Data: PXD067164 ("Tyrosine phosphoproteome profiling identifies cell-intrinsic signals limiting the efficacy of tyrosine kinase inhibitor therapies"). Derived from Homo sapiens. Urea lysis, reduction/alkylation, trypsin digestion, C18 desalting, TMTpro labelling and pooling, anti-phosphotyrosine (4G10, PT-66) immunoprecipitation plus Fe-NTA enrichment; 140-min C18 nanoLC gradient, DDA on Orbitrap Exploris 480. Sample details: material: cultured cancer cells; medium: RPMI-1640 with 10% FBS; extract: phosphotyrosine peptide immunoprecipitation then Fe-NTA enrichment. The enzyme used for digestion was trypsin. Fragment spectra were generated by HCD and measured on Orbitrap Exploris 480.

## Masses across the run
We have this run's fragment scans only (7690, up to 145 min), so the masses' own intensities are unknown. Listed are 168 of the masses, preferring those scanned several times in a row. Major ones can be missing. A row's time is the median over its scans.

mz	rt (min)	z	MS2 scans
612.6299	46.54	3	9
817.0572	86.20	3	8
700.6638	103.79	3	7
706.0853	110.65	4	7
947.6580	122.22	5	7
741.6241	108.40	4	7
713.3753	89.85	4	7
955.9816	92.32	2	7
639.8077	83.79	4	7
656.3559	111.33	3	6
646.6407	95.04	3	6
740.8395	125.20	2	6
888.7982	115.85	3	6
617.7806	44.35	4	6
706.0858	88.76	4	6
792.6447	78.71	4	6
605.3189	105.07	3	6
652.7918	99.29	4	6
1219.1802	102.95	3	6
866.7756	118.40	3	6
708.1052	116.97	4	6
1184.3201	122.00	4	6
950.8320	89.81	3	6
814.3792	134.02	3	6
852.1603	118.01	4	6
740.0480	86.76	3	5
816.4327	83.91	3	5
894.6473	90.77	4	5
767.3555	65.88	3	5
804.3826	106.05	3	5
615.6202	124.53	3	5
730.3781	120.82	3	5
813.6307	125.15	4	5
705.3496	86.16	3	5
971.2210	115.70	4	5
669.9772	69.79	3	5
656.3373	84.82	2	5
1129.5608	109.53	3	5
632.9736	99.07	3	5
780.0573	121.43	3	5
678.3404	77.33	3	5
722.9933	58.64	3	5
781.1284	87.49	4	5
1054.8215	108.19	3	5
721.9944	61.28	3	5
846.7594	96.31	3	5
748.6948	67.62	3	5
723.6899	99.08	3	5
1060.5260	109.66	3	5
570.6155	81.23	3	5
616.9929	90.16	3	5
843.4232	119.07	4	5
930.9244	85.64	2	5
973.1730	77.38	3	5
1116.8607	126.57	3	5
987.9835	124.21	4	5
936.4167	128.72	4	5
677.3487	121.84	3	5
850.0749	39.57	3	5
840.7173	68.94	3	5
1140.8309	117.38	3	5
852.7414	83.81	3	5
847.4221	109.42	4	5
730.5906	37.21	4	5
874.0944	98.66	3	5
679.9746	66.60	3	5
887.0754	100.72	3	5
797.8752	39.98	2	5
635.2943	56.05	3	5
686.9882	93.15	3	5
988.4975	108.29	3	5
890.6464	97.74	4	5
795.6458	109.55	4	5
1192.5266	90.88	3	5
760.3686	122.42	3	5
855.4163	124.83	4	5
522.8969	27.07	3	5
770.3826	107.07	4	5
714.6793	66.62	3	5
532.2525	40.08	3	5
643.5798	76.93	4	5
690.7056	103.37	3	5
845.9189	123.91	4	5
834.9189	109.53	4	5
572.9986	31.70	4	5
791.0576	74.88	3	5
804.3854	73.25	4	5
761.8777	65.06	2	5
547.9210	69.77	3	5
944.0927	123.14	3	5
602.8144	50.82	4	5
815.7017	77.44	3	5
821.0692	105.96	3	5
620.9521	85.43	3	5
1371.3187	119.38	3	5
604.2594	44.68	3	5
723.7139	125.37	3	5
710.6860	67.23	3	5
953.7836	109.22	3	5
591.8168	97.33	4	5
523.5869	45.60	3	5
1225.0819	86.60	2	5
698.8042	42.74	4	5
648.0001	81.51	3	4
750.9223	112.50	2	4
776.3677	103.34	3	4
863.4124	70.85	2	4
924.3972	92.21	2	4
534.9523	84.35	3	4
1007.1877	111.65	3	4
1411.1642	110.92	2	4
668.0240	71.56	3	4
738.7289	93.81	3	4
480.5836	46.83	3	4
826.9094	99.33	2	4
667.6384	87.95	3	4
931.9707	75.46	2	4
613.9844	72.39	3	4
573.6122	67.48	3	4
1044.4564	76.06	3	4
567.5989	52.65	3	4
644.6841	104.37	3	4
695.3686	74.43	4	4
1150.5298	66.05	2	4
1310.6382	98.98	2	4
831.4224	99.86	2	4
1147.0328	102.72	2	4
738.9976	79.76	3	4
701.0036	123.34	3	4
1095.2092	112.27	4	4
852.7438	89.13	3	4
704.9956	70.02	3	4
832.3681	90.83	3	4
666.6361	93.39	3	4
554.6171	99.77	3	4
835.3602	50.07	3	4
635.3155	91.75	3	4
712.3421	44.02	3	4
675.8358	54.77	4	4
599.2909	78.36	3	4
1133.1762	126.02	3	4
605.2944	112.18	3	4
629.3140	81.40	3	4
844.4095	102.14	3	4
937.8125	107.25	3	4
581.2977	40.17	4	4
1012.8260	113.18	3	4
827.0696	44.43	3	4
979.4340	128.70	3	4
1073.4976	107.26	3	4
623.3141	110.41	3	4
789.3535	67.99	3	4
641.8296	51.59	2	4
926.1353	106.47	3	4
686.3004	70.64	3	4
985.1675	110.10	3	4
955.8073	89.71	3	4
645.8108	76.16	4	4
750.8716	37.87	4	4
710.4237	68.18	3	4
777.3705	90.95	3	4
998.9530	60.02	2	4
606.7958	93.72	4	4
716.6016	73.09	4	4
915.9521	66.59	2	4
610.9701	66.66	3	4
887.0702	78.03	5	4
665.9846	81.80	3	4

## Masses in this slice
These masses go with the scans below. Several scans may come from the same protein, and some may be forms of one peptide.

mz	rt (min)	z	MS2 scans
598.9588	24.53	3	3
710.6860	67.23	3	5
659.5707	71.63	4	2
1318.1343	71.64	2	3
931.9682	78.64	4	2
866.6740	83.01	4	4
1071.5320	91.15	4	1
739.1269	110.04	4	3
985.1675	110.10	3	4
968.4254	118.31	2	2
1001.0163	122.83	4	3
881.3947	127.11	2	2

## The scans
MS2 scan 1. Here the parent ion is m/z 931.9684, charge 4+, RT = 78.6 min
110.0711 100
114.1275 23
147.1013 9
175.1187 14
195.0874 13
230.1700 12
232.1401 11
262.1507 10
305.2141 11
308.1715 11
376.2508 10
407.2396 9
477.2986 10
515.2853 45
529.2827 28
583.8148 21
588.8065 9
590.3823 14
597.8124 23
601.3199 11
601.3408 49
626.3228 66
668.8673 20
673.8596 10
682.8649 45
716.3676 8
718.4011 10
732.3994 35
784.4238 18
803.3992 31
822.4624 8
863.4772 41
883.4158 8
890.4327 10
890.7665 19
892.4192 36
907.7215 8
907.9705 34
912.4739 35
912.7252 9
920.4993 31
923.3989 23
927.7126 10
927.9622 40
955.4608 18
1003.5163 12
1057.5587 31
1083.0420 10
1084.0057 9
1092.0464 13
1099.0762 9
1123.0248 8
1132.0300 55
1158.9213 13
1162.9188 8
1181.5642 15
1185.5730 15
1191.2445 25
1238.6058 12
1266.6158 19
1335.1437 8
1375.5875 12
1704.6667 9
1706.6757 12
Match: (+304.21)-ATLGTNGHHGLVPK(+304.21)ENDY(+79.97)ESISDLQQGR
Estimated confidence: 99%
From: Phosphoprotein associated with glycosphingolipid-enriched microdomains 1 (PAG1, Q9NWQ8)
Fragment ions:
H immonium: 110.0711
y16²⁺: 1132.0300
y5: 601.3408
p-NH3⁴⁺ isotope: 927.9622
y7: 803.3992
y19²⁺: 1266.6158
y20³⁺ isotope: 890.7665
y17²⁺: 1181.5642
y1: 175.1187
b3: 590.3823
y9: 1003.5163
y11: 1375.5875
tag ion: 305.2141
y2: 232.1401
int HGL: 308.1715
b2: 477.2986
b1: 376.2508
p-NH3⁴⁺: 927.7126
y20³⁺: 890.4327
b11-NH3²⁺: 673.8596
b9-NH3²⁺: 588.8065
int HGLV: 407.2396
y6: 716.3676
y20²⁺: 1335.1437
y16-H2O²⁺: 1123.0248

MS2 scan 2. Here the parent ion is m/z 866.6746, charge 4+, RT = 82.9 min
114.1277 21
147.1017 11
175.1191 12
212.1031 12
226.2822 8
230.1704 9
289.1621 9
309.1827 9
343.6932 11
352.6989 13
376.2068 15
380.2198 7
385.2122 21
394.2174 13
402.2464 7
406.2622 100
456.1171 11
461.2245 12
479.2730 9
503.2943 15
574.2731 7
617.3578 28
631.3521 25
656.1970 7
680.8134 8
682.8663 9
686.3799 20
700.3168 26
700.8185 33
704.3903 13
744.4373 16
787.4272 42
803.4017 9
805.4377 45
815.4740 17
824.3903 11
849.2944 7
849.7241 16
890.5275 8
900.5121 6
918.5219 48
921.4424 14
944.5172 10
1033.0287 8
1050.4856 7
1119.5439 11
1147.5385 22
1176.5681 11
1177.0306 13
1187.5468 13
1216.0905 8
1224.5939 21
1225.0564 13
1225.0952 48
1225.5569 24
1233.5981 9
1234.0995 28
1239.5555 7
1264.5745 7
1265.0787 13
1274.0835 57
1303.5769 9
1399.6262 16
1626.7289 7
Match: (+304.21)-TPNSTLPPAGRPSEEPEPDY(+79.97)EAIQTLNR
Estimated confidence: 99%
From: Phosphoprotein associated with glycosphingolipid-enriched microdomains 1 (PAG1, Q9NWQ8)
Fragment ions:
b1: 406.2622
b6: 918.5219
b5: 805.4377
b5-H2O: 787.4272
y11²⁺ isotope: 700.8185
b3: 617.3578
y11²⁺: 700.3168
y5: 631.3521
y21²⁺ isotope: 1225.5569
b4-H2O: 686.3799
y7: 815.4740
y6: 744.4373
y11: 1399.6262
y4: 503.2943
b4: 704.3903
y9: 1187.5468
y22-NH3²⁺: 1265.0787
y21²⁺: 1225.0564
int PN: 212.1031
y1: 175.1191
int PDY(+79.97): 456.1171
y8: 944.5172
int PPAGR: 479.2730
y2: 289.1621
a6: 890.5275
b17²⁺: 1033.0287
y3: 402.2464
y22-H2O²⁺: 1264.5745
int PDY(+79.97)EA: 656.1970
b6-H2O: 900.5121

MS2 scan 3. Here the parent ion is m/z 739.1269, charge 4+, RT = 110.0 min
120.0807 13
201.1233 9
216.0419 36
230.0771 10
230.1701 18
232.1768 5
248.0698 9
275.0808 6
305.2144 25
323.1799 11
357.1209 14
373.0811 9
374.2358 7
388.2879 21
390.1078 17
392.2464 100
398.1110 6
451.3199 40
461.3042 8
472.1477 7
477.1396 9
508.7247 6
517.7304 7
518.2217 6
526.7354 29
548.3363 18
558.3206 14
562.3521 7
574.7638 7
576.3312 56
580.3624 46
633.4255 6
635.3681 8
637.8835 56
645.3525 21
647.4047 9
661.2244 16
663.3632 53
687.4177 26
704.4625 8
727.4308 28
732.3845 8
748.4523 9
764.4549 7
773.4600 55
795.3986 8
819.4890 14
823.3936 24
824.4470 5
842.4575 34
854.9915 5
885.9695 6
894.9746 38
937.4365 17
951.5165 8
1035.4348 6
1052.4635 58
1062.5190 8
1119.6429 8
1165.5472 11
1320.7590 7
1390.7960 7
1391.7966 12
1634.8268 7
Match: (+304.21)-SPSSC(+57.02)NDLY(+79.97)ATVK(+304.21)DFEK(+304.21)
Estimated confidence: 90%
Runners-up: (+304.21)-SPSSC(+57.02)NDLYAT(+79.97)VK(+304.21)DFEK(+304.21) [5%]
The peaks do not settle the modification site.
From: Phosphoprotein associated with glycosphingolipid-enriched microdomains 1 (PAG1, Q9NWQ8)
Fragment ions (best match):
b1: 392.2464
b7: 1052.4635
y5²⁺: 637.8835
b3: 576.3312
y8²⁺: 773.4600
b4: 663.3632
y2: 580.3624
y1: 451.3199
y9²⁺: 894.9746
Y(ph) immonium: 216.0419
y4: 842.4575
y3: 727.4308
y6²⁺: 687.4177
tag ion: 305.2144
b5: 823.3936
b4-H2O: 645.3525
a3: 548.3363
int C(+57.02)ND: 390.1078
b6: 937.4365
int PSSC(+57.02)ND: 661.2244
b3-H2O: 558.3206
int LY(+79.97): 357.1209
F immonium: 120.0807
b8: 1165.5472
int ND: 230.0771
int SC(+57.02)ND: 477.1396
int SC(+57.02): 248.0698
int TVK(+304.21)D: 748.4523
int TV: 201.1233
int VK(+304.21)D: 647.4047
int ATVK(+304.21): 704.4625
a2: 461.3042
y10²⁺: 951.5165
a4: 635.3681
a5: 795.3986
y8-H2O²⁺: 764.4549
int DLY(+79.97): 472.1477
y2-H2O: 562.3521
b7-NH3: 1035.4348
int C(+57.02)N: 275.0808
int TVK(+304.21): 633.4255
y9-H2O²⁺: 885.9695
y4-H2O: 824.4470

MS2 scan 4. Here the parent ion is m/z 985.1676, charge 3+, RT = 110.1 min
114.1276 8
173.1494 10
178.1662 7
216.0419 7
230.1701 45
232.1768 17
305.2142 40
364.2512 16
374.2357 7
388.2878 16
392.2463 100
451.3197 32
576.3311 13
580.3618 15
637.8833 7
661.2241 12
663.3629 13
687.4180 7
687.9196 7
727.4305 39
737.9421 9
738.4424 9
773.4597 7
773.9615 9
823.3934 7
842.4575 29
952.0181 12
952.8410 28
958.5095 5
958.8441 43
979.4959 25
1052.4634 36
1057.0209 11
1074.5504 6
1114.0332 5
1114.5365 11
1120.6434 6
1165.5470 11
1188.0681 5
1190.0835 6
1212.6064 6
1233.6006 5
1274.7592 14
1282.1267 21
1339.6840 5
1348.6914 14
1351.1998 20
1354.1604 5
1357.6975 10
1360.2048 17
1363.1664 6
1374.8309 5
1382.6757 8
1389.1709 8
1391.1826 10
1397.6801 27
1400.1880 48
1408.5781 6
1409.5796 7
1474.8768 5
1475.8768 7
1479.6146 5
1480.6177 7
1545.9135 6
The same neutral mass as scan 3, in a different charge state and at about the same time. Shared peaks include scan 3's b8, y1, y2, y3, y4, y5²⁺, y6²⁺ and y8²⁺.
Match: (+304.21)-SPSSC(+57.02)NDLY(+79.97)ATVK(+304.21)DFEK(+304.21)
Estimated confidence: 99%
From: Phosphoprotein associated with glycosphingolipid-enriched microdomains 1 (PAG1, Q9NWQ8)
Fragment ions:
b1: 392.2463
tag ion: 305.2142
y3: 727.4305
b7: 1052.4634
y1: 451.3197
y4: 842.4575
p-NH3³⁺: 979.4959
a1: 364.2512
y2: 580.3618
y5: 1274.7592
b4: 663.3629
b3: 576.3311
int PSSC(+57.02)ND: 661.2241
b14²⁺ isotope: 1114.5365
b8: 1165.5470
y7²⁺ isotope: 738.4424
y8²⁺ isotope: 773.9615
y7²⁺: 737.9421
b5: 823.3934
y7 isotope: 1475.8768
y8²⁺: 773.4597
b10 isotope: 1480.6177
y6²⁺ isotope: 687.9196
y6²⁺: 687.4180
Y(ph) immonium: 216.0419
y5²⁺: 637.8833
b9 isotope: 1409.5796
y8: 1545.9135
b9: 1408.5781
b10: 1479.6146
b14²⁺: 1114.0332
y7: 1474.8768

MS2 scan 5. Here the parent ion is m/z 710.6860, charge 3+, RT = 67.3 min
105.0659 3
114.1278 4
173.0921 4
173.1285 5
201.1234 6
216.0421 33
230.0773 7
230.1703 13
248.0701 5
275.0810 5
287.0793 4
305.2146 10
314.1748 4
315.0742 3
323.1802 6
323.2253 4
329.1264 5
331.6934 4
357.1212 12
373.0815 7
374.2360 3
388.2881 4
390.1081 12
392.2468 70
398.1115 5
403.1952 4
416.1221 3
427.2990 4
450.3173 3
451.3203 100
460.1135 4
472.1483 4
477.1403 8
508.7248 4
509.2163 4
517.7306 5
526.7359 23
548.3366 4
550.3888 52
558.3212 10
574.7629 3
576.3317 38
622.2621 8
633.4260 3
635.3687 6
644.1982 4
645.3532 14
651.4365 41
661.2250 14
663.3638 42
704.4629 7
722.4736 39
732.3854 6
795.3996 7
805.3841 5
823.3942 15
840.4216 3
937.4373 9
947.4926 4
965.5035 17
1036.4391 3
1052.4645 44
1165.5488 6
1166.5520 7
Compared with scan 3, this peptide measures about 823.44 Da lighter. Shared peaks include scan 3's b1, b3, b4, b5, b6, b7, b8 and y1.
Match: (+304.21)-SPSSC(+57.02)NDLY(+79.97)ATVK(+304.21)
Estimated confidence: 99%
From: Phosphoprotein associated with glycosphingolipid-enriched microdomains 1 (PAG1, Q9NWQ8)
Fragment ions:
y1: 451.3203
b1: 392.2468
y2: 550.3888
b7: 1052.4645
b4: 663.3638
y3: 651.4365
y4: 722.4736
b3: 576.3317
Y(ph) immonium: 216.0421
y5: 965.5035
b5: 823.3942
b4-H2O: 645.3532
int PSSC(+57.02)ND: 661.2250
int LY(+79.97): 357.1212
int C(+57.02)ND: 390.1081
b3-H2O: 558.3212
tag ion: 305.2146
b6: 937.4373
int SC(+57.02)ND: 477.1403
b8 isotope: 1166.5520
y4-H2O: 704.4629
int ND: 230.0773
a5: 795.3996
b8: 1165.5488
a4: 635.3687
int TV: 201.1234
int Y(+79.97)AT-H2O: 398.1115
int C(+57.02)N: 275.0810
int SC(+57.02): 248.0701
int TV-CO: 173.1285
int LY(+79.97)-CO: 329.1264
b5-H2O: 805.3841
y5-H2O: 947.4926
int DLY(+79.97): 472.1483
int Y(+79.97)A-CO: 287.0793
int AT: 173.0921
a3: 548.3366
y3-H2O: 633.4260
int Y(+79.97)A: 315.0742
int Y(+79.97)AT: 416.1221

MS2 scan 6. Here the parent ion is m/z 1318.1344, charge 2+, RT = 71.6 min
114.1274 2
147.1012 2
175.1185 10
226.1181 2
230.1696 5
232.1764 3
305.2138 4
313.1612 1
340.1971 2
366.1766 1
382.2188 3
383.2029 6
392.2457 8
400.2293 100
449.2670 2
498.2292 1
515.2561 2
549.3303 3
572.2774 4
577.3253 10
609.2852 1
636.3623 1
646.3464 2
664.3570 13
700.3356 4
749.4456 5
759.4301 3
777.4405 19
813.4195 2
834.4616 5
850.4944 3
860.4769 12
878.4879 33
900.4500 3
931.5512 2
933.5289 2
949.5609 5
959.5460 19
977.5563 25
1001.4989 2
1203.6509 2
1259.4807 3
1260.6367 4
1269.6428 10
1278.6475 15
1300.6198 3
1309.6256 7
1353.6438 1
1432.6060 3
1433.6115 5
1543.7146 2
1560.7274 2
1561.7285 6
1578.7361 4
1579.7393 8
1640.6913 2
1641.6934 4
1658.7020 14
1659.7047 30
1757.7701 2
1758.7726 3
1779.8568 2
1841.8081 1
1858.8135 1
Match: (+304.21)-SGQSLTVPESTY(+79.97)TSIQGDPQR
Estimated confidence: 95%
From: Phosphoprotein associated with glycosphingolipid-enriched microdomains 1 (PAG1, Q9NWQ8)
Fragment ions:
y3: 400.2293
b6: 878.4879
b7: 977.5563
b7-H2O: 959.5460
b5: 777.4405
y14: 1658.7020
b4: 664.3570
b6-H2O: 860.4769
b3: 577.3253
y1: 175.1185
b1: 392.2457
p-NH3²⁺: 1309.6256
y3-NH3: 383.2029
y12 isotope: 1433.6115
a5: 749.4456
a7: 949.5609
tag ion: 305.2138
y5: 572.2774
y6: 700.3356
a3: 549.3303
b5-H2O: 759.4301
y15 isotope: 1758.7726
y12: 1432.6060
a6: 850.4944
y3-H2O: 382.2188
y8: 900.4500
b2: 449.2670
b9: 1203.6509
int PQ: 226.1181
b4-H2O: 646.3464
y7: 813.4195
y9: 1001.4989
y15: 1757.7701
y4: 515.2561
y14-H2O: 1640.6913
a4: 636.3623
y4-NH3: 498.2292
y16: 1858.8135

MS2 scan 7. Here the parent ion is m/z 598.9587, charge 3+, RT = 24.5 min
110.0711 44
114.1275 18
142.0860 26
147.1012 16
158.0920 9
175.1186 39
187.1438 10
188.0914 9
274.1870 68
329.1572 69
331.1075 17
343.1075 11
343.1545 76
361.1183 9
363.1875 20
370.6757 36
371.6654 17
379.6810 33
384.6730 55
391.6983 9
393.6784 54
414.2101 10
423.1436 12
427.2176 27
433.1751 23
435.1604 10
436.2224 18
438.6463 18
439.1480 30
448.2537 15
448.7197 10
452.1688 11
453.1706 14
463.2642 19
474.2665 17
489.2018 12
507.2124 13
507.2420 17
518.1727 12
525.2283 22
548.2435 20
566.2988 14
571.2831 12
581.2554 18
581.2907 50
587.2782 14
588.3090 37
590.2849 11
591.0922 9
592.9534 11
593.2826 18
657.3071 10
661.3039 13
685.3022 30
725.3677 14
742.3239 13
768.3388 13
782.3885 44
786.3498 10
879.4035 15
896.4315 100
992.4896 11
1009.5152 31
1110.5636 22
Match: (+304.21)-Y(+79.97)HTINGHNAEVR
Estimated confidence: 99%
From: Heterogeneous nuclear ribonucleoproteins A2/B1 (HNRNPA2B1, P22626)
Fragment ions:
y8: 896.4315
b2²⁺: 343.1545
y2: 274.1870
b3-H2O²⁺: 384.6730
b3²⁺: 393.6784
y7: 782.3885
H immonium: 110.0711
y1: 175.1186
y5: 588.3090
y9: 1009.5152
b2: 685.3022
y10: 1110.5636
b1: 548.2435
y6²⁺: 363.1875
p-NH3³⁺: 593.2826
y4: 474.2665
b5²⁺: 507.2420
y8-NH3: 879.4035
p-H3PO4³⁺: 566.2988
y6: 725.3677
b3-H2O: 768.3388
b8²⁺: 661.3039
y5-NH3: 571.2831
p-H2O³⁺: 592.9534
y9-NH3: 992.4896
a2: 657.3071
b3: 786.3498
y8²⁺: 448.7197
y7²⁺: 391.6983
y1-NH3: 158.0920

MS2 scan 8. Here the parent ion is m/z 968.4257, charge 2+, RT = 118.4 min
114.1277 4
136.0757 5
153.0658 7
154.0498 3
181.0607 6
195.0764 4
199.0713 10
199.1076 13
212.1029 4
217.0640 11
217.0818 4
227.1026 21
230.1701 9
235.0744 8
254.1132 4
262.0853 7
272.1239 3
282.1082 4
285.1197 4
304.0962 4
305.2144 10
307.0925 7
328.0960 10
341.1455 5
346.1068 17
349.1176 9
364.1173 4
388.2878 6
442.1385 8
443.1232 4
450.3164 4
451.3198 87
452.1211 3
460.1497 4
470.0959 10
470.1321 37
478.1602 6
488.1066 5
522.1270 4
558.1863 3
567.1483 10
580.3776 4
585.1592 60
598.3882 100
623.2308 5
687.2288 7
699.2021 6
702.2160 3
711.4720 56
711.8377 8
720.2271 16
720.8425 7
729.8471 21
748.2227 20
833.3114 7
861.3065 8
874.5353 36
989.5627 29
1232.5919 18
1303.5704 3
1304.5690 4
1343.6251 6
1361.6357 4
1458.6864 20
Match: (+42.01)-SSM(+15.99)NPEY(+79.97)DYLFK(+304.21)
Estimated confidence: 99%
From: Ras-related protein Rab-1A (RAB1A, P62820)
Fragment ions:
y2: 598.3882
y1: 451.3198
int PEY(+79.97)D: 585.1592
y3: 711.4720
int PEY(+79.97): 470.1321
y4: 874.5353
y5: 989.5627
y8²⁺: 729.8471
int PE: 227.1026
int PEY(+79.97)DY: 748.2227
y8: 1458.6864
y6: 1232.5919
b3-H2O: 346.1068
int PE-CO: 199.1076
int SM(+15.99)-H2O: 217.0640
tag ion: 305.2144
int EY(+79.97)D-H2O: 470.0959
b2-H2O: 199.0713
int SM(+15.99)N: 349.1176
int SM(+15.99): 235.0744
int PEY(+79.97)DYL: 861.3065
int M(+15.99)N: 262.0853
b6-NH3: 687.2288
y8-H2O²⁺: 720.8425
b4: 478.1602
y7-H2O: 1343.6251
int EY(+79.97)D: 488.1066
Y immonium: 136.0757
int NPE: 341.1455
int Y(+79.97)DY: 522.1270
b3: 364.1173
b4-H2O: 460.1497
int NP: 212.1029
y2-H2O: 580.3776
y7: 1361.6357
b2: 217.0818
b5-NH3: 558.1863
int PEY(+79.97)-H2O: 452.1211

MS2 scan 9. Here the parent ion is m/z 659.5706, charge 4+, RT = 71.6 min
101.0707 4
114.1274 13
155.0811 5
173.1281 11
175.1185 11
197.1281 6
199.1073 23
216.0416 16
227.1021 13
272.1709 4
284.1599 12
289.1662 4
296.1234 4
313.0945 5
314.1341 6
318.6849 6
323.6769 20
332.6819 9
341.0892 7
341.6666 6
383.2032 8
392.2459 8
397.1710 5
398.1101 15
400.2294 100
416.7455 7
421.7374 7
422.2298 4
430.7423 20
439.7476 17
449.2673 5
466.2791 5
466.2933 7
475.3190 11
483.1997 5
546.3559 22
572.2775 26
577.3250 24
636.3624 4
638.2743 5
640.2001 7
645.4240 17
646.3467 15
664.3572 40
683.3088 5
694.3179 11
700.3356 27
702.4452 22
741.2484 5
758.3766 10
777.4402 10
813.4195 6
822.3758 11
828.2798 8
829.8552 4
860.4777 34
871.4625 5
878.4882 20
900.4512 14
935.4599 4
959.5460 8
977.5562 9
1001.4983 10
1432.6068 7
The same neutral mass as scan 6, in a different charge state and at about the same time. Shared peaks include scan 6's y1, y3, y5, y6, y7, y8, y9 and y12.
Match: (+304.21)-SGQSLTVPESTY(+79.97)TSIQGDPQR
Estimated confidence: 85%
Runners-up: (+304.21)-SGQSLTVPEST(+79.97)YTSIQGDPQR [5%]; (+304.21)-SGQSLTVPES(+79.97)TYTSIQGDPQR [5%]
The peaks do not settle the modification site.
From: Phosphoprotein associated with glycosphingolipid-enriched microdomains 1 (PAG1, Q9NWQ8)
Fragment ions (best match):
y3: 400.2294
b4: 664.3572
b6-H2O: 860.4777
y6: 700.3356
y5: 572.2775
b3: 577.3250
int PE-CO: 199.1073
b6: 878.4882
Y(ph) immonium: 216.0416
b4-H2O: 646.3467
y8: 900.4512
int PE: 227.1021
y1: 175.1185
b5: 777.4402
y9: 1001.4983
b7: 977.5562
y3-NH3: 383.2032
b7-H2O: 959.5460
b1: 392.2459
y12: 1432.6068
int VP: 197.1281
int PES: 314.1341
y6-H2O²⁺: 341.6666
y7: 813.4195
b2: 449.2673
y6-NH3: 683.3088
a4: 636.3624
Q immonium: 101.0707
y14²⁺: 829.8552
int PES-H2O: 296.1234

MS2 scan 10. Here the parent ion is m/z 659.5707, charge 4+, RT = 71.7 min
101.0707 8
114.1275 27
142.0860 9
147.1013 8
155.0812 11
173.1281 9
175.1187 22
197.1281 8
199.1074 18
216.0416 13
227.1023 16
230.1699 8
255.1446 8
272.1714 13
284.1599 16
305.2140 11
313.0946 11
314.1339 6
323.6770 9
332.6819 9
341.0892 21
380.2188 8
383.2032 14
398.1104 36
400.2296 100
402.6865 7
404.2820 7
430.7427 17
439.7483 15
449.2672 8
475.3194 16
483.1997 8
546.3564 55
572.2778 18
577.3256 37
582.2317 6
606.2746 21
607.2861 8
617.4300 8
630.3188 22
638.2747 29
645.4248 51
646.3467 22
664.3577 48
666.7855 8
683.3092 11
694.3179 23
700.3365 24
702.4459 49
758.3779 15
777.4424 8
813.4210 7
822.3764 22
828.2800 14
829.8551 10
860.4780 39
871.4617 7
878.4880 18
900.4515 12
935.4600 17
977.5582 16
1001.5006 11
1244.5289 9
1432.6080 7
Same precursor as scan 9 and at about the same time. Recurring here: scan 9's y3, y5, y6, y7, y8, y9, y12 and y14²⁺.
Match: (+304.21)-SGQSLTVPESTY(+79.97)TSIQGDPQR
Estimated confidence: 95%
From: Phosphoprotein associated with glycosphingolipid-enriched microdomains 1 (PAG1, Q9NWQ8)
Fragment ions:
y3: 400.2296
b4: 664.3577
b6-H2O: 860.4780
b3: 577.3256
y6: 700.3365
y1: 175.1187
b4-H2O: 646.3467
b6: 878.4880
y5: 572.2778
b7: 977.5582
y3-NH3: 383.2032
Y(ph) immonium: 216.0416
y8: 900.4515
y6-NH3: 683.3092
y9: 1001.5006
tag ion: 305.2140
y14²⁺: 829.8551
y10: 1244.5289
b2: 449.2672
Q immonium: 101.0707
b5: 777.4424
y12: 1432.6080
y7: 813.4210
int PES: 314.1339

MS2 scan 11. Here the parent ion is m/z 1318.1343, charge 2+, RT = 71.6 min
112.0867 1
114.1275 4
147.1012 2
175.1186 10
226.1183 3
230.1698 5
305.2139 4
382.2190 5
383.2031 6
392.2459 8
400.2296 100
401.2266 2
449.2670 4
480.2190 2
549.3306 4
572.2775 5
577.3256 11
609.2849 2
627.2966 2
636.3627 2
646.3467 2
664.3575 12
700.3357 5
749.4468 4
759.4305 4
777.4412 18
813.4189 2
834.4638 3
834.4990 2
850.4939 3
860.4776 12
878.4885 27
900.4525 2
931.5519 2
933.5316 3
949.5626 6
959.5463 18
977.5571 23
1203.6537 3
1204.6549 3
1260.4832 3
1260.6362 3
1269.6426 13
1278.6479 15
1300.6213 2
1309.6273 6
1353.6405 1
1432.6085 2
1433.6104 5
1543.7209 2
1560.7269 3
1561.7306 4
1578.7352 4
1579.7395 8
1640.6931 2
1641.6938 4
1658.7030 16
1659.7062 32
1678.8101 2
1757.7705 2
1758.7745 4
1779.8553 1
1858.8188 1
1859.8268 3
The same precursor as scan 6 and at about the same time. The peaks in common include that scan's y5, y6, y7, y8, y12, y14, y15 and y16.
Match: (+304.21)-SGQSLTVPESTY(+79.97)TSIQGDPQR
Estimated confidence: 95%
From: Phosphoprotein associated with glycosphingolipid-enriched microdomains 1 (PAG1, Q9NWQ8)
Fragment ions:
y3: 400.2296
y14 isotope: 1659.7062
b6: 878.4885
b7: 977.5571
b5: 777.4412
b7-H2O: 959.5463
y14: 1658.7030
b4: 664.3575
b6-H2O: 860.4776
b3: 577.3256
y1: 175.1186
b1: 392.2459
a7: 949.5626
y3-NH3: 383.2031
p-NH3²⁺: 1309.6273
y5: 572.2775
y6: 700.3357
y3-H2O: 382.2190
a5: 749.4468
a3: 549.3306
b5-H2O: 759.4305
b2: 449.2670
tag ion: 305.2139
a6: 850.4939
int PQ: 226.1183
b9 isotope: 1204.6549
b9: 1203.6537
y12: 1432.6085
a4: 636.3627
y8: 900.4525
b4-H2O: 646.3467
y7: 813.4189
y15: 1757.7705
y14-H2O: 1640.6931
R-NH3 immonium: 112.0867
y16: 1858.8188

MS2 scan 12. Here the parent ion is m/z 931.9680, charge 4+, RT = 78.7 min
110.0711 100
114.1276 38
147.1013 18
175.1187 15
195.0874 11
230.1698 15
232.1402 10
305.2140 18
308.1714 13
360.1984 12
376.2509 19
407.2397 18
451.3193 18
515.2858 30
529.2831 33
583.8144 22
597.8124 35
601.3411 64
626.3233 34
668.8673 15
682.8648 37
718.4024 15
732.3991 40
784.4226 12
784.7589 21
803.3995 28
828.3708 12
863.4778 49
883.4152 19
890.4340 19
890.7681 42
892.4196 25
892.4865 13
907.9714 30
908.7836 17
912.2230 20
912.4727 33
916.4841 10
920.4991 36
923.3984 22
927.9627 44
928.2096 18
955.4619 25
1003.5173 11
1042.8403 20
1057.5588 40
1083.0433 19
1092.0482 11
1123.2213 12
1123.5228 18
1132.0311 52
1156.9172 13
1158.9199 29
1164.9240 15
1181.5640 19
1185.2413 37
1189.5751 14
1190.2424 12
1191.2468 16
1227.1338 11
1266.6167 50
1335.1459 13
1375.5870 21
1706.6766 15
Same precursor as scan 1 and at about the same time. Shared peaks include that scan's y7, y9, y11, y16²⁺, y17²⁺, y19²⁺, y20²⁺ and y20³⁺.
Match: (+304.21)-ATLGTNGHHGLVPK(+304.21)ENDY(+79.97)ESISDLQQGR
Estimated confidence: 90%
From: Phosphoprotein associated with glycosphingolipid-enriched microdomains 1 (PAG1, Q9NWQ8)
Fragment ions:
H immonium: 110.0711
y5: 601.3411
y16²⁺: 1132.0311
y19²⁺: 1266.6167
y20³⁺ isotope: 890.7681
y7: 803.3995
y11: 1375.5870
y20³⁺: 890.4340
b1: 376.2509
y17²⁺: 1181.5640
tag ion: 305.2140
y16-NH3²⁺: 1123.5228
int HGLV: 407.2397
y1: 175.1187
y20²⁺: 1335.1459
int HGL: 308.1714
y3: 360.1984
y9: 1003.5173
y2: 232.1402
y8: 916.4841

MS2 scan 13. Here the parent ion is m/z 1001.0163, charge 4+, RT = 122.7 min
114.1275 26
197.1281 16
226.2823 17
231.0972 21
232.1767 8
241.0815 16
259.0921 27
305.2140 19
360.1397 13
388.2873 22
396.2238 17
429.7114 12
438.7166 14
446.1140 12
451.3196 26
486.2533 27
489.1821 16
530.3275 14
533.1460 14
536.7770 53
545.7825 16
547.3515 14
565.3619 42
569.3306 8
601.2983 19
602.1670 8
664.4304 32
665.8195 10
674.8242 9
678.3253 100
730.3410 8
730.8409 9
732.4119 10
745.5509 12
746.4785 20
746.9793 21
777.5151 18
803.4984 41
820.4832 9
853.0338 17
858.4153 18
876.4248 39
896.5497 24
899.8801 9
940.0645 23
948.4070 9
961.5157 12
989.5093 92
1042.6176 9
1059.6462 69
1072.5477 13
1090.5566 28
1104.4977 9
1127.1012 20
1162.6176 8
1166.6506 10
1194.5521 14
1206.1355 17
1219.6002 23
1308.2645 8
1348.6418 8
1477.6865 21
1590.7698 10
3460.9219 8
Match: (+304.21)-EEDPTLTEEEISAMY(+79.97)SSVNK(+304.21)PGQLVNK(+304.21)
Estimated confidence: 99%
From: Phosphoprotein associated with glycosphingolipid-enriched microdomains 1 (PAG1, Q9NWQ8)
Fragment ions:
b3: 678.3253
b6: 989.5093
y7: 1059.6462
y2: 565.3619
y9²⁺: 803.4984
b5: 876.4248
y3: 664.4304
b7: 1090.5566
int EE: 259.0921
y1: 451.3196
y11²⁺: 896.5497
y12²⁺: 940.0645
b8: 1219.6002
b10: 1477.6865
int TE: 231.0972
y8²⁺ isotope: 746.9793
y8²⁺: 746.4785
y14²⁺: 1127.1012
tag ion: 305.2140
b5-H2O: 858.4153
y4: 777.5151
y10²⁺: 853.0338
int PGQL: 396.2238
y16²⁺: 1206.1355
int EE-H2O: 241.0815
int TEEE: 489.1821
y2-H2O: 547.3515
y7²⁺: 530.3275
int SAMY(+79.97): 533.1460
int TEE: 360.1397
b7-H2O: 1072.5477
a6: 961.5157
int AMY(+79.97): 446.1140
b11: 1590.7698
y7-NH3: 1042.6176
b9: 1348.6418
y15²⁺: 1162.6176

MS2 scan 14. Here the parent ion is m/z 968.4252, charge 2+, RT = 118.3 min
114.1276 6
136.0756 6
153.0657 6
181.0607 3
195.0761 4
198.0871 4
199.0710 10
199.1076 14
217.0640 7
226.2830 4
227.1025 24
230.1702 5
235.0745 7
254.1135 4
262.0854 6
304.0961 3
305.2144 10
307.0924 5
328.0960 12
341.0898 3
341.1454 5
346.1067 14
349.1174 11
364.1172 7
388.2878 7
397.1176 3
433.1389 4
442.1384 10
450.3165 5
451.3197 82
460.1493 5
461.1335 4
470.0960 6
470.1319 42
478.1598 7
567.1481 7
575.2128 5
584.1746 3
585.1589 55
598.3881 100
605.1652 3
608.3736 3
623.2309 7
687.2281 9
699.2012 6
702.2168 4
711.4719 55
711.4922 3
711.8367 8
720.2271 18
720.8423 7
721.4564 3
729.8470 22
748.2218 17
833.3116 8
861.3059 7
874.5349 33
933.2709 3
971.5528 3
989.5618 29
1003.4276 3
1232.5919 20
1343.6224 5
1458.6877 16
The same precursor as scan 8 and at about the same time. Recurring here: that scan's y1, y2, y3, y4, y5, y6, y8 and y8²⁺.
Match: (+42.01)-SSM(+15.99)NPEY(+79.97)DYLFK(+304.21)
Estimated confidence: 99%
From: Ras-related protein Rab-1A (RAB1A, P62820)
Fragment ions:
y2: 598.3881
y1: 451.3197
y3: 711.4719
int PEY(+79.97)D: 585.1589
int PEY(+79.97): 470.1319
y4: 874.5349
y5: 989.5618
int PE: 227.1025
y8²⁺: 729.8470
y6: 1232.5919
int PEY(+79.97)DY: 748.2218
y8: 1458.6877
int PE-CO: 199.1076
b3-H2O: 346.1067
int SM(+15.99)N: 349.1174
b2-H2O: 199.0710
tag ion: 305.2144
b6-NH3: 687.2281
y8-H2O²⁺: 720.8423
int SM(+15.99)-H2O: 217.0640
int PEY(+79.97)DYL: 861.3059
int SM(+15.99): 235.0745
b4: 478.1598
b3: 364.1172
Y immonium: 136.0756
int M(+15.99)N: 262.0854
y7-H2O: 1343.6224
int NPE: 341.1454
b5: 575.2128
b4-H2O: 460.1493
b4-NH3: 461.1335
int NPEY(+79.97): 584.1746
y5-H2O: 971.5528

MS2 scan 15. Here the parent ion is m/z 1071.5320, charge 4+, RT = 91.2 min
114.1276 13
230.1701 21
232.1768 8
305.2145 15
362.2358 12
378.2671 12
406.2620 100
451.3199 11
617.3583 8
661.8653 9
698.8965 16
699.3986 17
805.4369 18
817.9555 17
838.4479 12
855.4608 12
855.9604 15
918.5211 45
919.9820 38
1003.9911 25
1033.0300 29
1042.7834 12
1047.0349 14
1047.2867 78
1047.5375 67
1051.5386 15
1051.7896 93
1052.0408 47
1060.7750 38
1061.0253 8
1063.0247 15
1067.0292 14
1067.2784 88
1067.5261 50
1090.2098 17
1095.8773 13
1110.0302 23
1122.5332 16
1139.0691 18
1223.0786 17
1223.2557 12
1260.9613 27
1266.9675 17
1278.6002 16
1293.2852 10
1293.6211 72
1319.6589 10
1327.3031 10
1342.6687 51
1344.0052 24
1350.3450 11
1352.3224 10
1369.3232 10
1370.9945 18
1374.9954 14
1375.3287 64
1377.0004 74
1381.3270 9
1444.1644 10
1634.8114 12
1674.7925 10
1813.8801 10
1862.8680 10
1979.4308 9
Relative to scan 2, this peptide measures about 819.43 Da heavier. The peaks in common include scan 2's b1, b3, b5, b6 and b17²⁺. Moved by the same mass, divided by the ion's charge: that scan's y11²⁺ to 1110.0302 (y15²⁺ here).
Match: (+304.21)-TPNSTLPPAGRPSEEPEPDY(+79.97)EAIQTLNREEEK(+304.21)
Estimated confidence: 90%
From: Phosphoprotein associated with glycosphingolipid-enriched microdomains 1 (PAG1, Q9NWQ8)
Fragment ions:
b1: 406.2620
p-NH3⁴⁺: 1067.2784
p-NH3⁴⁺ isotope: 1067.5261
b6: 918.5211
b15²⁺: 919.9820
b17²⁺: 1033.0300
y13²⁺: 1003.9911
y15²⁺: 1110.0302
b19²⁺: 1139.0691
b5: 805.4369
y11²⁺: 817.9555
b11²⁺ isotope: 699.3986
y17²⁺: 1223.0786
b11²⁺: 698.8965
y26³⁺: 1122.5332
y18-H2O²⁺: 1278.6002
b14²⁺ isotope: 855.9604
tag ion: 305.2145
p-H2O⁴⁺: 1067.0292
p-H3PO4⁴⁺: 1047.0349
b14²⁺: 855.4608
y4: 838.4479
a1: 378.2671
y1: 451.3199
y31³⁺: 1293.2852
y21²⁺: 1444.1644
y26-NH3²⁺: 1674.7925
y8²⁺: 661.8653
b3: 617.3583

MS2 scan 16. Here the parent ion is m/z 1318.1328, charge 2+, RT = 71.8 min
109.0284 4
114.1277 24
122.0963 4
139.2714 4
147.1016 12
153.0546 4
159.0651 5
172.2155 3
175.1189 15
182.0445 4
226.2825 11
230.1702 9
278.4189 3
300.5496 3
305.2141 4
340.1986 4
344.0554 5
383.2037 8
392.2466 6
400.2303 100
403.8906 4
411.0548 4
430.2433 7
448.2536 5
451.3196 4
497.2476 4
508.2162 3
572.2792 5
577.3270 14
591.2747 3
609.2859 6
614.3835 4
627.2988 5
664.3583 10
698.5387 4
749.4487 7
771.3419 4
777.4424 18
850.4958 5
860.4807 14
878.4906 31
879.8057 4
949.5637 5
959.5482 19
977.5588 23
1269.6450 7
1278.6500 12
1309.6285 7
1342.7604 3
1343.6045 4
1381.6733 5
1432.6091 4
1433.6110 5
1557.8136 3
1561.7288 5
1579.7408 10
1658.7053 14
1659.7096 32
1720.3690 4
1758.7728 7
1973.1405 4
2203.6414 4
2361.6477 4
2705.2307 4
Same neutral mass as scan 9, at another charge and at about the same time. Recurring here: that scan's b4, b5, b6, b7, y1, y3, y5 and y12.
Match: (+304.21)-SGQSLTVPESTY(+79.97)TSIQGDPQR
Estimated confidence: 95%
From: Phosphoprotein associated with glycosphingolipid-enriched microdomains 1 (PAG1, Q9NWQ8)
Fragment ions:
y3: 400.2303
b6: 878.4906
b7: 977.5588
b7-H2O: 959.5482
b5: 777.4424
y1: 175.1189
b6-H2O: 860.4807
y14: 1658.7053
b3: 577.3270
b4: 664.3583
y3-NH3: 383.2037
p-NH3²⁺: 1309.6285
a5: 749.4487
b1: 392.2466
y5: 572.2792
y12 isotope: 1433.6110
a7: 949.5637
a6: 850.4958
tag ion: 305.2141
y12: 1432.6091
y4-H2O: 497.2476

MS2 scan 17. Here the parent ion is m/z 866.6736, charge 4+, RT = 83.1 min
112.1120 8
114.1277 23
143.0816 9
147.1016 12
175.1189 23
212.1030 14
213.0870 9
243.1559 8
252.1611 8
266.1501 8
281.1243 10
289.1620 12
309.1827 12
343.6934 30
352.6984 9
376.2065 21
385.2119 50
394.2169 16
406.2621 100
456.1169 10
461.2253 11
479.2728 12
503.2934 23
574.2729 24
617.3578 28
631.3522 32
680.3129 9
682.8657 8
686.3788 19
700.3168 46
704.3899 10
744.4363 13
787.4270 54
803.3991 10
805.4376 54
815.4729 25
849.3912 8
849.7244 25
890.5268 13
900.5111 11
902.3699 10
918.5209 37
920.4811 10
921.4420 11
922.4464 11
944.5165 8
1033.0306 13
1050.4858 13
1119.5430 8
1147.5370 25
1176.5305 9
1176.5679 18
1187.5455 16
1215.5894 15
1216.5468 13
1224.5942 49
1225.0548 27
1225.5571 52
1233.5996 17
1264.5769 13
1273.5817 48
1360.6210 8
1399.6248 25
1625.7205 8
The same precursor as scan 2 and at about the same time. The peaks in common include scan 2's y5, y6, y7, y8, y9, y11, y11²⁺ and y21²⁺.
Match: (+304.21)-TPNSTLPPAGRPSEEPEPDY(+79.97)EAIQTLNR
Estimated confidence: 99%
From: Phosphoprotein associated with glycosphingolipid-enriched microdomains 1 (PAG1, Q9NWQ8)
Fragment ions:
b1: 406.2621
b5: 805.4376
b5-H2O: 787.4270
y21²⁺ isotope: 1225.5571
y22²⁺: 1273.5817
y11²⁺: 700.3168
b6: 918.5209
y5: 631.3522
b3: 617.3578
y21²⁺: 1225.0548
y7: 815.4729
y11: 1399.6248
y1: 175.1189
y4: 503.2934
b4-H2O: 686.3788
y9: 1187.5455
int PN: 212.1030
y22-H2O²⁺: 1264.5769
y6: 744.4363
b17²⁺: 1033.0306
a6: 890.5268
y21-NH3²⁺: 1216.5468
int PPAGR: 479.2728
y2: 289.1620
b6-H2O: 900.5111
int PDY(+79.97): 456.1169
b4: 704.3899
int PD: 213.0870
y20²⁺: 1176.5305
b22²⁺: 1360.6210
y8: 944.5165
int PPA: 266.1501
y22³⁺: 849.3912
y13: 1625.7205

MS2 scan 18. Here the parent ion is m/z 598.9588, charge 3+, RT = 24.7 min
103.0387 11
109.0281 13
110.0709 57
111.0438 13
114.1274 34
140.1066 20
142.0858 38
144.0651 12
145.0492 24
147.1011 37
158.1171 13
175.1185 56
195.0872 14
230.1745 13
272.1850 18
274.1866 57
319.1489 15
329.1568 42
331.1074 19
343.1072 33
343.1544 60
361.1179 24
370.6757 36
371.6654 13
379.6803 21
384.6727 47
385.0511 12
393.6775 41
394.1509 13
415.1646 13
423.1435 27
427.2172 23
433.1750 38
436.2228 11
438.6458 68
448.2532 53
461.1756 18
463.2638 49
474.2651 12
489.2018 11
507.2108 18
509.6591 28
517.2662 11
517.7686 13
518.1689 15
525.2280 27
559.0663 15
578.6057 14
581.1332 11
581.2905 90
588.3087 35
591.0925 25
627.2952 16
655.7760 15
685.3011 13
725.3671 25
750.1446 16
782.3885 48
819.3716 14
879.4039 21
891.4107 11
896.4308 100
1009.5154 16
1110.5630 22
Same precursor as scan 7 and at about the same time. Recurring here: that scan's y2, y4, y5, y6, y7, y8, y9 and y10.
Match: (+304.21)-Y(+79.97)HTINGHNAEVR
Estimated confidence: 98%
From: Heterogeneous nuclear ribonucleoproteins A2/B1 (HNRNPA2B1, P22626)
Fragment ions:
y8: 896.4308
b2²⁺: 343.1544
H immonium: 110.0709
y2: 274.1866
y1: 175.1185
y7: 782.3885
b3-H2O²⁺: 384.6727
b3²⁺: 393.6775
y5: 588.3087
y6: 725.3671
y10: 1110.5630
y8-NH3: 879.4039
y9: 1009.5154
b2: 685.3011
y4: 474.2651

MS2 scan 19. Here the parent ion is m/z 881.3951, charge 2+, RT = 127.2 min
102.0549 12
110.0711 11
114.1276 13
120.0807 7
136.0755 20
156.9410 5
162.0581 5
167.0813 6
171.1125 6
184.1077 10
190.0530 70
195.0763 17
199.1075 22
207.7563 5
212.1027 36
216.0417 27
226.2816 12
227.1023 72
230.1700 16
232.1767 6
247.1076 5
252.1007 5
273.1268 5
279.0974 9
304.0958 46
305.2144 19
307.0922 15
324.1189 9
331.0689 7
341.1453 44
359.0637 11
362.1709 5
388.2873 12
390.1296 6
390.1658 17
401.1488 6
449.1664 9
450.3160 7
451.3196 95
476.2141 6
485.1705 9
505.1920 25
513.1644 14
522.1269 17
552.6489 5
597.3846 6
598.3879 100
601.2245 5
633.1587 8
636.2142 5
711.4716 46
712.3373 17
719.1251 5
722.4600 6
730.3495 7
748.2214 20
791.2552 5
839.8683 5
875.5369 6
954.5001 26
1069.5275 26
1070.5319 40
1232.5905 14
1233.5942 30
Against scan 14, the neutral mass is about 174.06 Da lighter. Shared peaks include that scan's y1, y2, y3 and y6. Moved by the same mass: scan 14's b3 to 190.0530 (b1 here), b4 to 304.0958 (b2 here), b5 to 401.1488 (b3 here).
Match: (+42.01)-M(+15.99)NPEYDY(+79.97)LFK(+304.21)
Estimated confidence: 99%
From: Ras-related protein Rab-1A (RAB1A, P62820) (or a close relative)
Fragment ions:
y2: 598.3879
y1: 451.3196
int PE: 227.1023
b1: 190.0530
b2: 304.0958
y3: 711.4716
int NPE: 341.1453
int NP: 212.1027
Y(ph) immonium: 216.0417
y5: 1069.5275
y4: 954.5001
int PEYD: 505.1920
int PE-CO: 199.1075
Y immonium: 136.0755
int PEYDY(+79.97): 748.2214
tag ion: 305.2144
int PEY: 390.1658
int YDY(+79.97): 522.1269
b4-NH3: 513.1644
y6: 1232.5905
E immonium: 102.0549
int DY(+79.97): 359.0637
int NP-CO: 184.1077
int YD: 279.0974
int DY(+79.97)-CO: 331.0689
F immonium: 120.0807
b3: 401.1488
a1: 162.0581
b6-NH3: 791.2552

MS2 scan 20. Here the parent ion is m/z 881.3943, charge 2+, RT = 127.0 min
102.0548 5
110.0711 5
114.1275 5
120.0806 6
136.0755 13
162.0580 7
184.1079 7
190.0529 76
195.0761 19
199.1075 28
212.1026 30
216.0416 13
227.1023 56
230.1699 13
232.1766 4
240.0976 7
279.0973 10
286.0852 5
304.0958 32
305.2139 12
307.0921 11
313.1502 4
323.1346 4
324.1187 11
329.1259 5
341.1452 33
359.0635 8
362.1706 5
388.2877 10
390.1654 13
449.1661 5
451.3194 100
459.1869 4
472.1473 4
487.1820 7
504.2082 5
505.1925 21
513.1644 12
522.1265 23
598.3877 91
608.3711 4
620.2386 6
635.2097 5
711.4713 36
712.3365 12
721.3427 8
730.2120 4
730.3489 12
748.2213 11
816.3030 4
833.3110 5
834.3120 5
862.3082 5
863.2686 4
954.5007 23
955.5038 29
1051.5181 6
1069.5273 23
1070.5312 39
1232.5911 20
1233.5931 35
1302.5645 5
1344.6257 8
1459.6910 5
The same precursor as scan 19 and at about the same time. The peaks in common include that scan's b1, b2, y1, y2, y3, y4, y5 and y6.
Match: (+42.01)-M(+15.99)NPEYDY(+79.97)LFK(+304.21)
Estimated confidence: 99%
From: Ras-related protein Rab-1A (RAB1A, P62820) (or a close relative)
Fragment ions:
y1: 451.3194
y2: 598.3877
b1: 190.0529
int PE: 227.1023
y3: 711.4713
int NPE: 341.1452
b2: 304.0958
int NP: 212.1026
int PE-CO: 199.1075
y4: 954.5007
int YDY(+79.97): 522.1265
y5: 1069.5273
int PEYD: 505.1925
y6: 1232.5911
int PEY: 390.1654
Y immonium: 136.0755
Y(ph) immonium: 216.0416
tag ion: 305.2139
b4-NH3: 513.1644
int PEYDY(+79.97): 748.2213
int YD: 279.0973
int DY(+79.97): 359.0635
b2-CH4SO: 240.0976
a1: 162.0580
int NP-CO: 184.1079
y5-H2O: 1051.5181
F immonium: 120.0806
int NPEY: 504.2082
b2-H2O: 286.0852
int YDY(+79.97)L: 635.2097
E immonium: 102.0548
int DY(+79.97)L: 472.1473
int NPE-H2O: 323.1346

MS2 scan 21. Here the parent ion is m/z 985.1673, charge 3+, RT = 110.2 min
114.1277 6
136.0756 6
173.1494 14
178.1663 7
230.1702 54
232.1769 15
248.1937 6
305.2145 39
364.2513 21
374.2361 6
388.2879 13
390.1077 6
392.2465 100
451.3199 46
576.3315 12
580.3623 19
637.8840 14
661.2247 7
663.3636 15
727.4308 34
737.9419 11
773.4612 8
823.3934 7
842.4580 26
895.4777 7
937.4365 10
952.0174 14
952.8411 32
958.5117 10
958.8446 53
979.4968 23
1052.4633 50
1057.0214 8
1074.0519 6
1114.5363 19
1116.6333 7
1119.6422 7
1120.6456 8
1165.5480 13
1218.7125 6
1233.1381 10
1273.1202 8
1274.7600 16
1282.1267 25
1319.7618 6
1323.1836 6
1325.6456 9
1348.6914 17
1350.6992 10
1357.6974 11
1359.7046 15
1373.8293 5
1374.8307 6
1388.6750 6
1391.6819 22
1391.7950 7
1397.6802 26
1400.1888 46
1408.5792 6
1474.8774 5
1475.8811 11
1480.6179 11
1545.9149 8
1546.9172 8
The same precursor as scan 4 and at about the same time. Shared peaks include scan 4's y3, y4, y5, y5²⁺, y7, y7²⁺, y8 and y8²⁺.
Match: (+304.21)-SPSSC(+57.02)NDLY(+79.97)ATVK(+304.21)DFEK(+304.21)
Estimated confidence: 99%
From: Phosphoprotein associated with glycosphingolipid-enriched microdomains 1 (PAG1, Q9NWQ8)
Fragment ions:
b1: 392.2465
b7: 1052.4633
y1: 451.3199
tag ion: 305.2145
y3: 727.4308
y4: 842.4580
p-NH3³⁺: 979.4968
a1: 364.2513
y2: 580.3623
y5: 1274.7600
b4: 663.3636
y5²⁺: 637.8840
b8: 1165.5480
b3: 576.3315
y7²⁺: 737.9419
b6: 937.4365
y8²⁺: 773.4612
y8 isotope: 1546.9172
y8: 1545.9149
y16-NH3²⁺: 1273.1202
int PSSC(+57.02)ND: 661.2247
b5: 823.3934
b9: 1408.5792
int C(+57.02)ND: 390.1077
y6 isotope: 1374.8307
Y immonium: 136.0756
y7: 1474.8774
y6: 1373.8293

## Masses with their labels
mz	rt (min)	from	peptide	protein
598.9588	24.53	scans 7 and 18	(+304.21)-Y(+79.97)HTINGHNAEVR	HNRNPA2B1
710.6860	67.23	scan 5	(+304.21)-SPSSC(+57.02)NDLY(+79.97)ATVK(+304.21)	PAG1
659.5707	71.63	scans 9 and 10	(+304.21)-SGQSLTVPESTY(+79.97)TSIQGDPQR	PAG1
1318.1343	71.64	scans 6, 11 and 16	(+304.21)-SGQSLTVPESTY(+79.97)TSIQGDPQR	PAG1
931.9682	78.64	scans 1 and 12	(+304.21)-ATLGTNGHHGLVPK(+304.21)ENDY(+79.97)ESISDLQQGR	PAG1
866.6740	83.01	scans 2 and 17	(+304.21)-TPNSTLPPAGRPSEEPEPDY(+79.97)EAIQTLNR	PAG1
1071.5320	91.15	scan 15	(+304.21)-TPNSTLPPAGRPSEEPEPDY(+79.97)EAIQTLNREEEK(+304.21)	PAG1
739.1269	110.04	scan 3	(+304.21)-SPSSC(+57.02)NDLY(+79.97)ATVK(+304.21)DFEK(+304.21) (site uncertain)	PAG1
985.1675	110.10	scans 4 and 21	(+304.21)-SPSSC(+57.02)NDLY(+79.97)ATVK(+304.21)DFEK(+304.21)	PAG1
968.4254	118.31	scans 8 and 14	(+42.01)-SSM(+15.99)NPEY(+79.97)DYLFK(+304.21)	RAB1A
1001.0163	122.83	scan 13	(+304.21)-EEDPTLTEEEISAMY(+79.97)SSVNK(+304.21)PGQLVNK(+304.21)	PAG1
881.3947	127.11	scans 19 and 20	(+42.01)-M(+15.99)NPEYDY(+79.97)LFK(+304.21)	RAB1A (or a close relative)

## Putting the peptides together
- Scans 1, 2, 3, 4, 5, 6, 9, 10, 11, 12, 13, 15, 16, 17 and 21: 7 peptides of Phosphoprotein associated with glycosphingolipid-enriched microdomains 1 (PAG1, Q9NWQ8). These scans cover residues 303-427 of its 432 residues.
- Scans 8, 14, 19 and 20: 2 peptides of Ras-related protein Rab-1A (RAB1A, P62820). These scans cover residues 2-13 of its 205 residues. 1 of the peptides could also come from a close relative.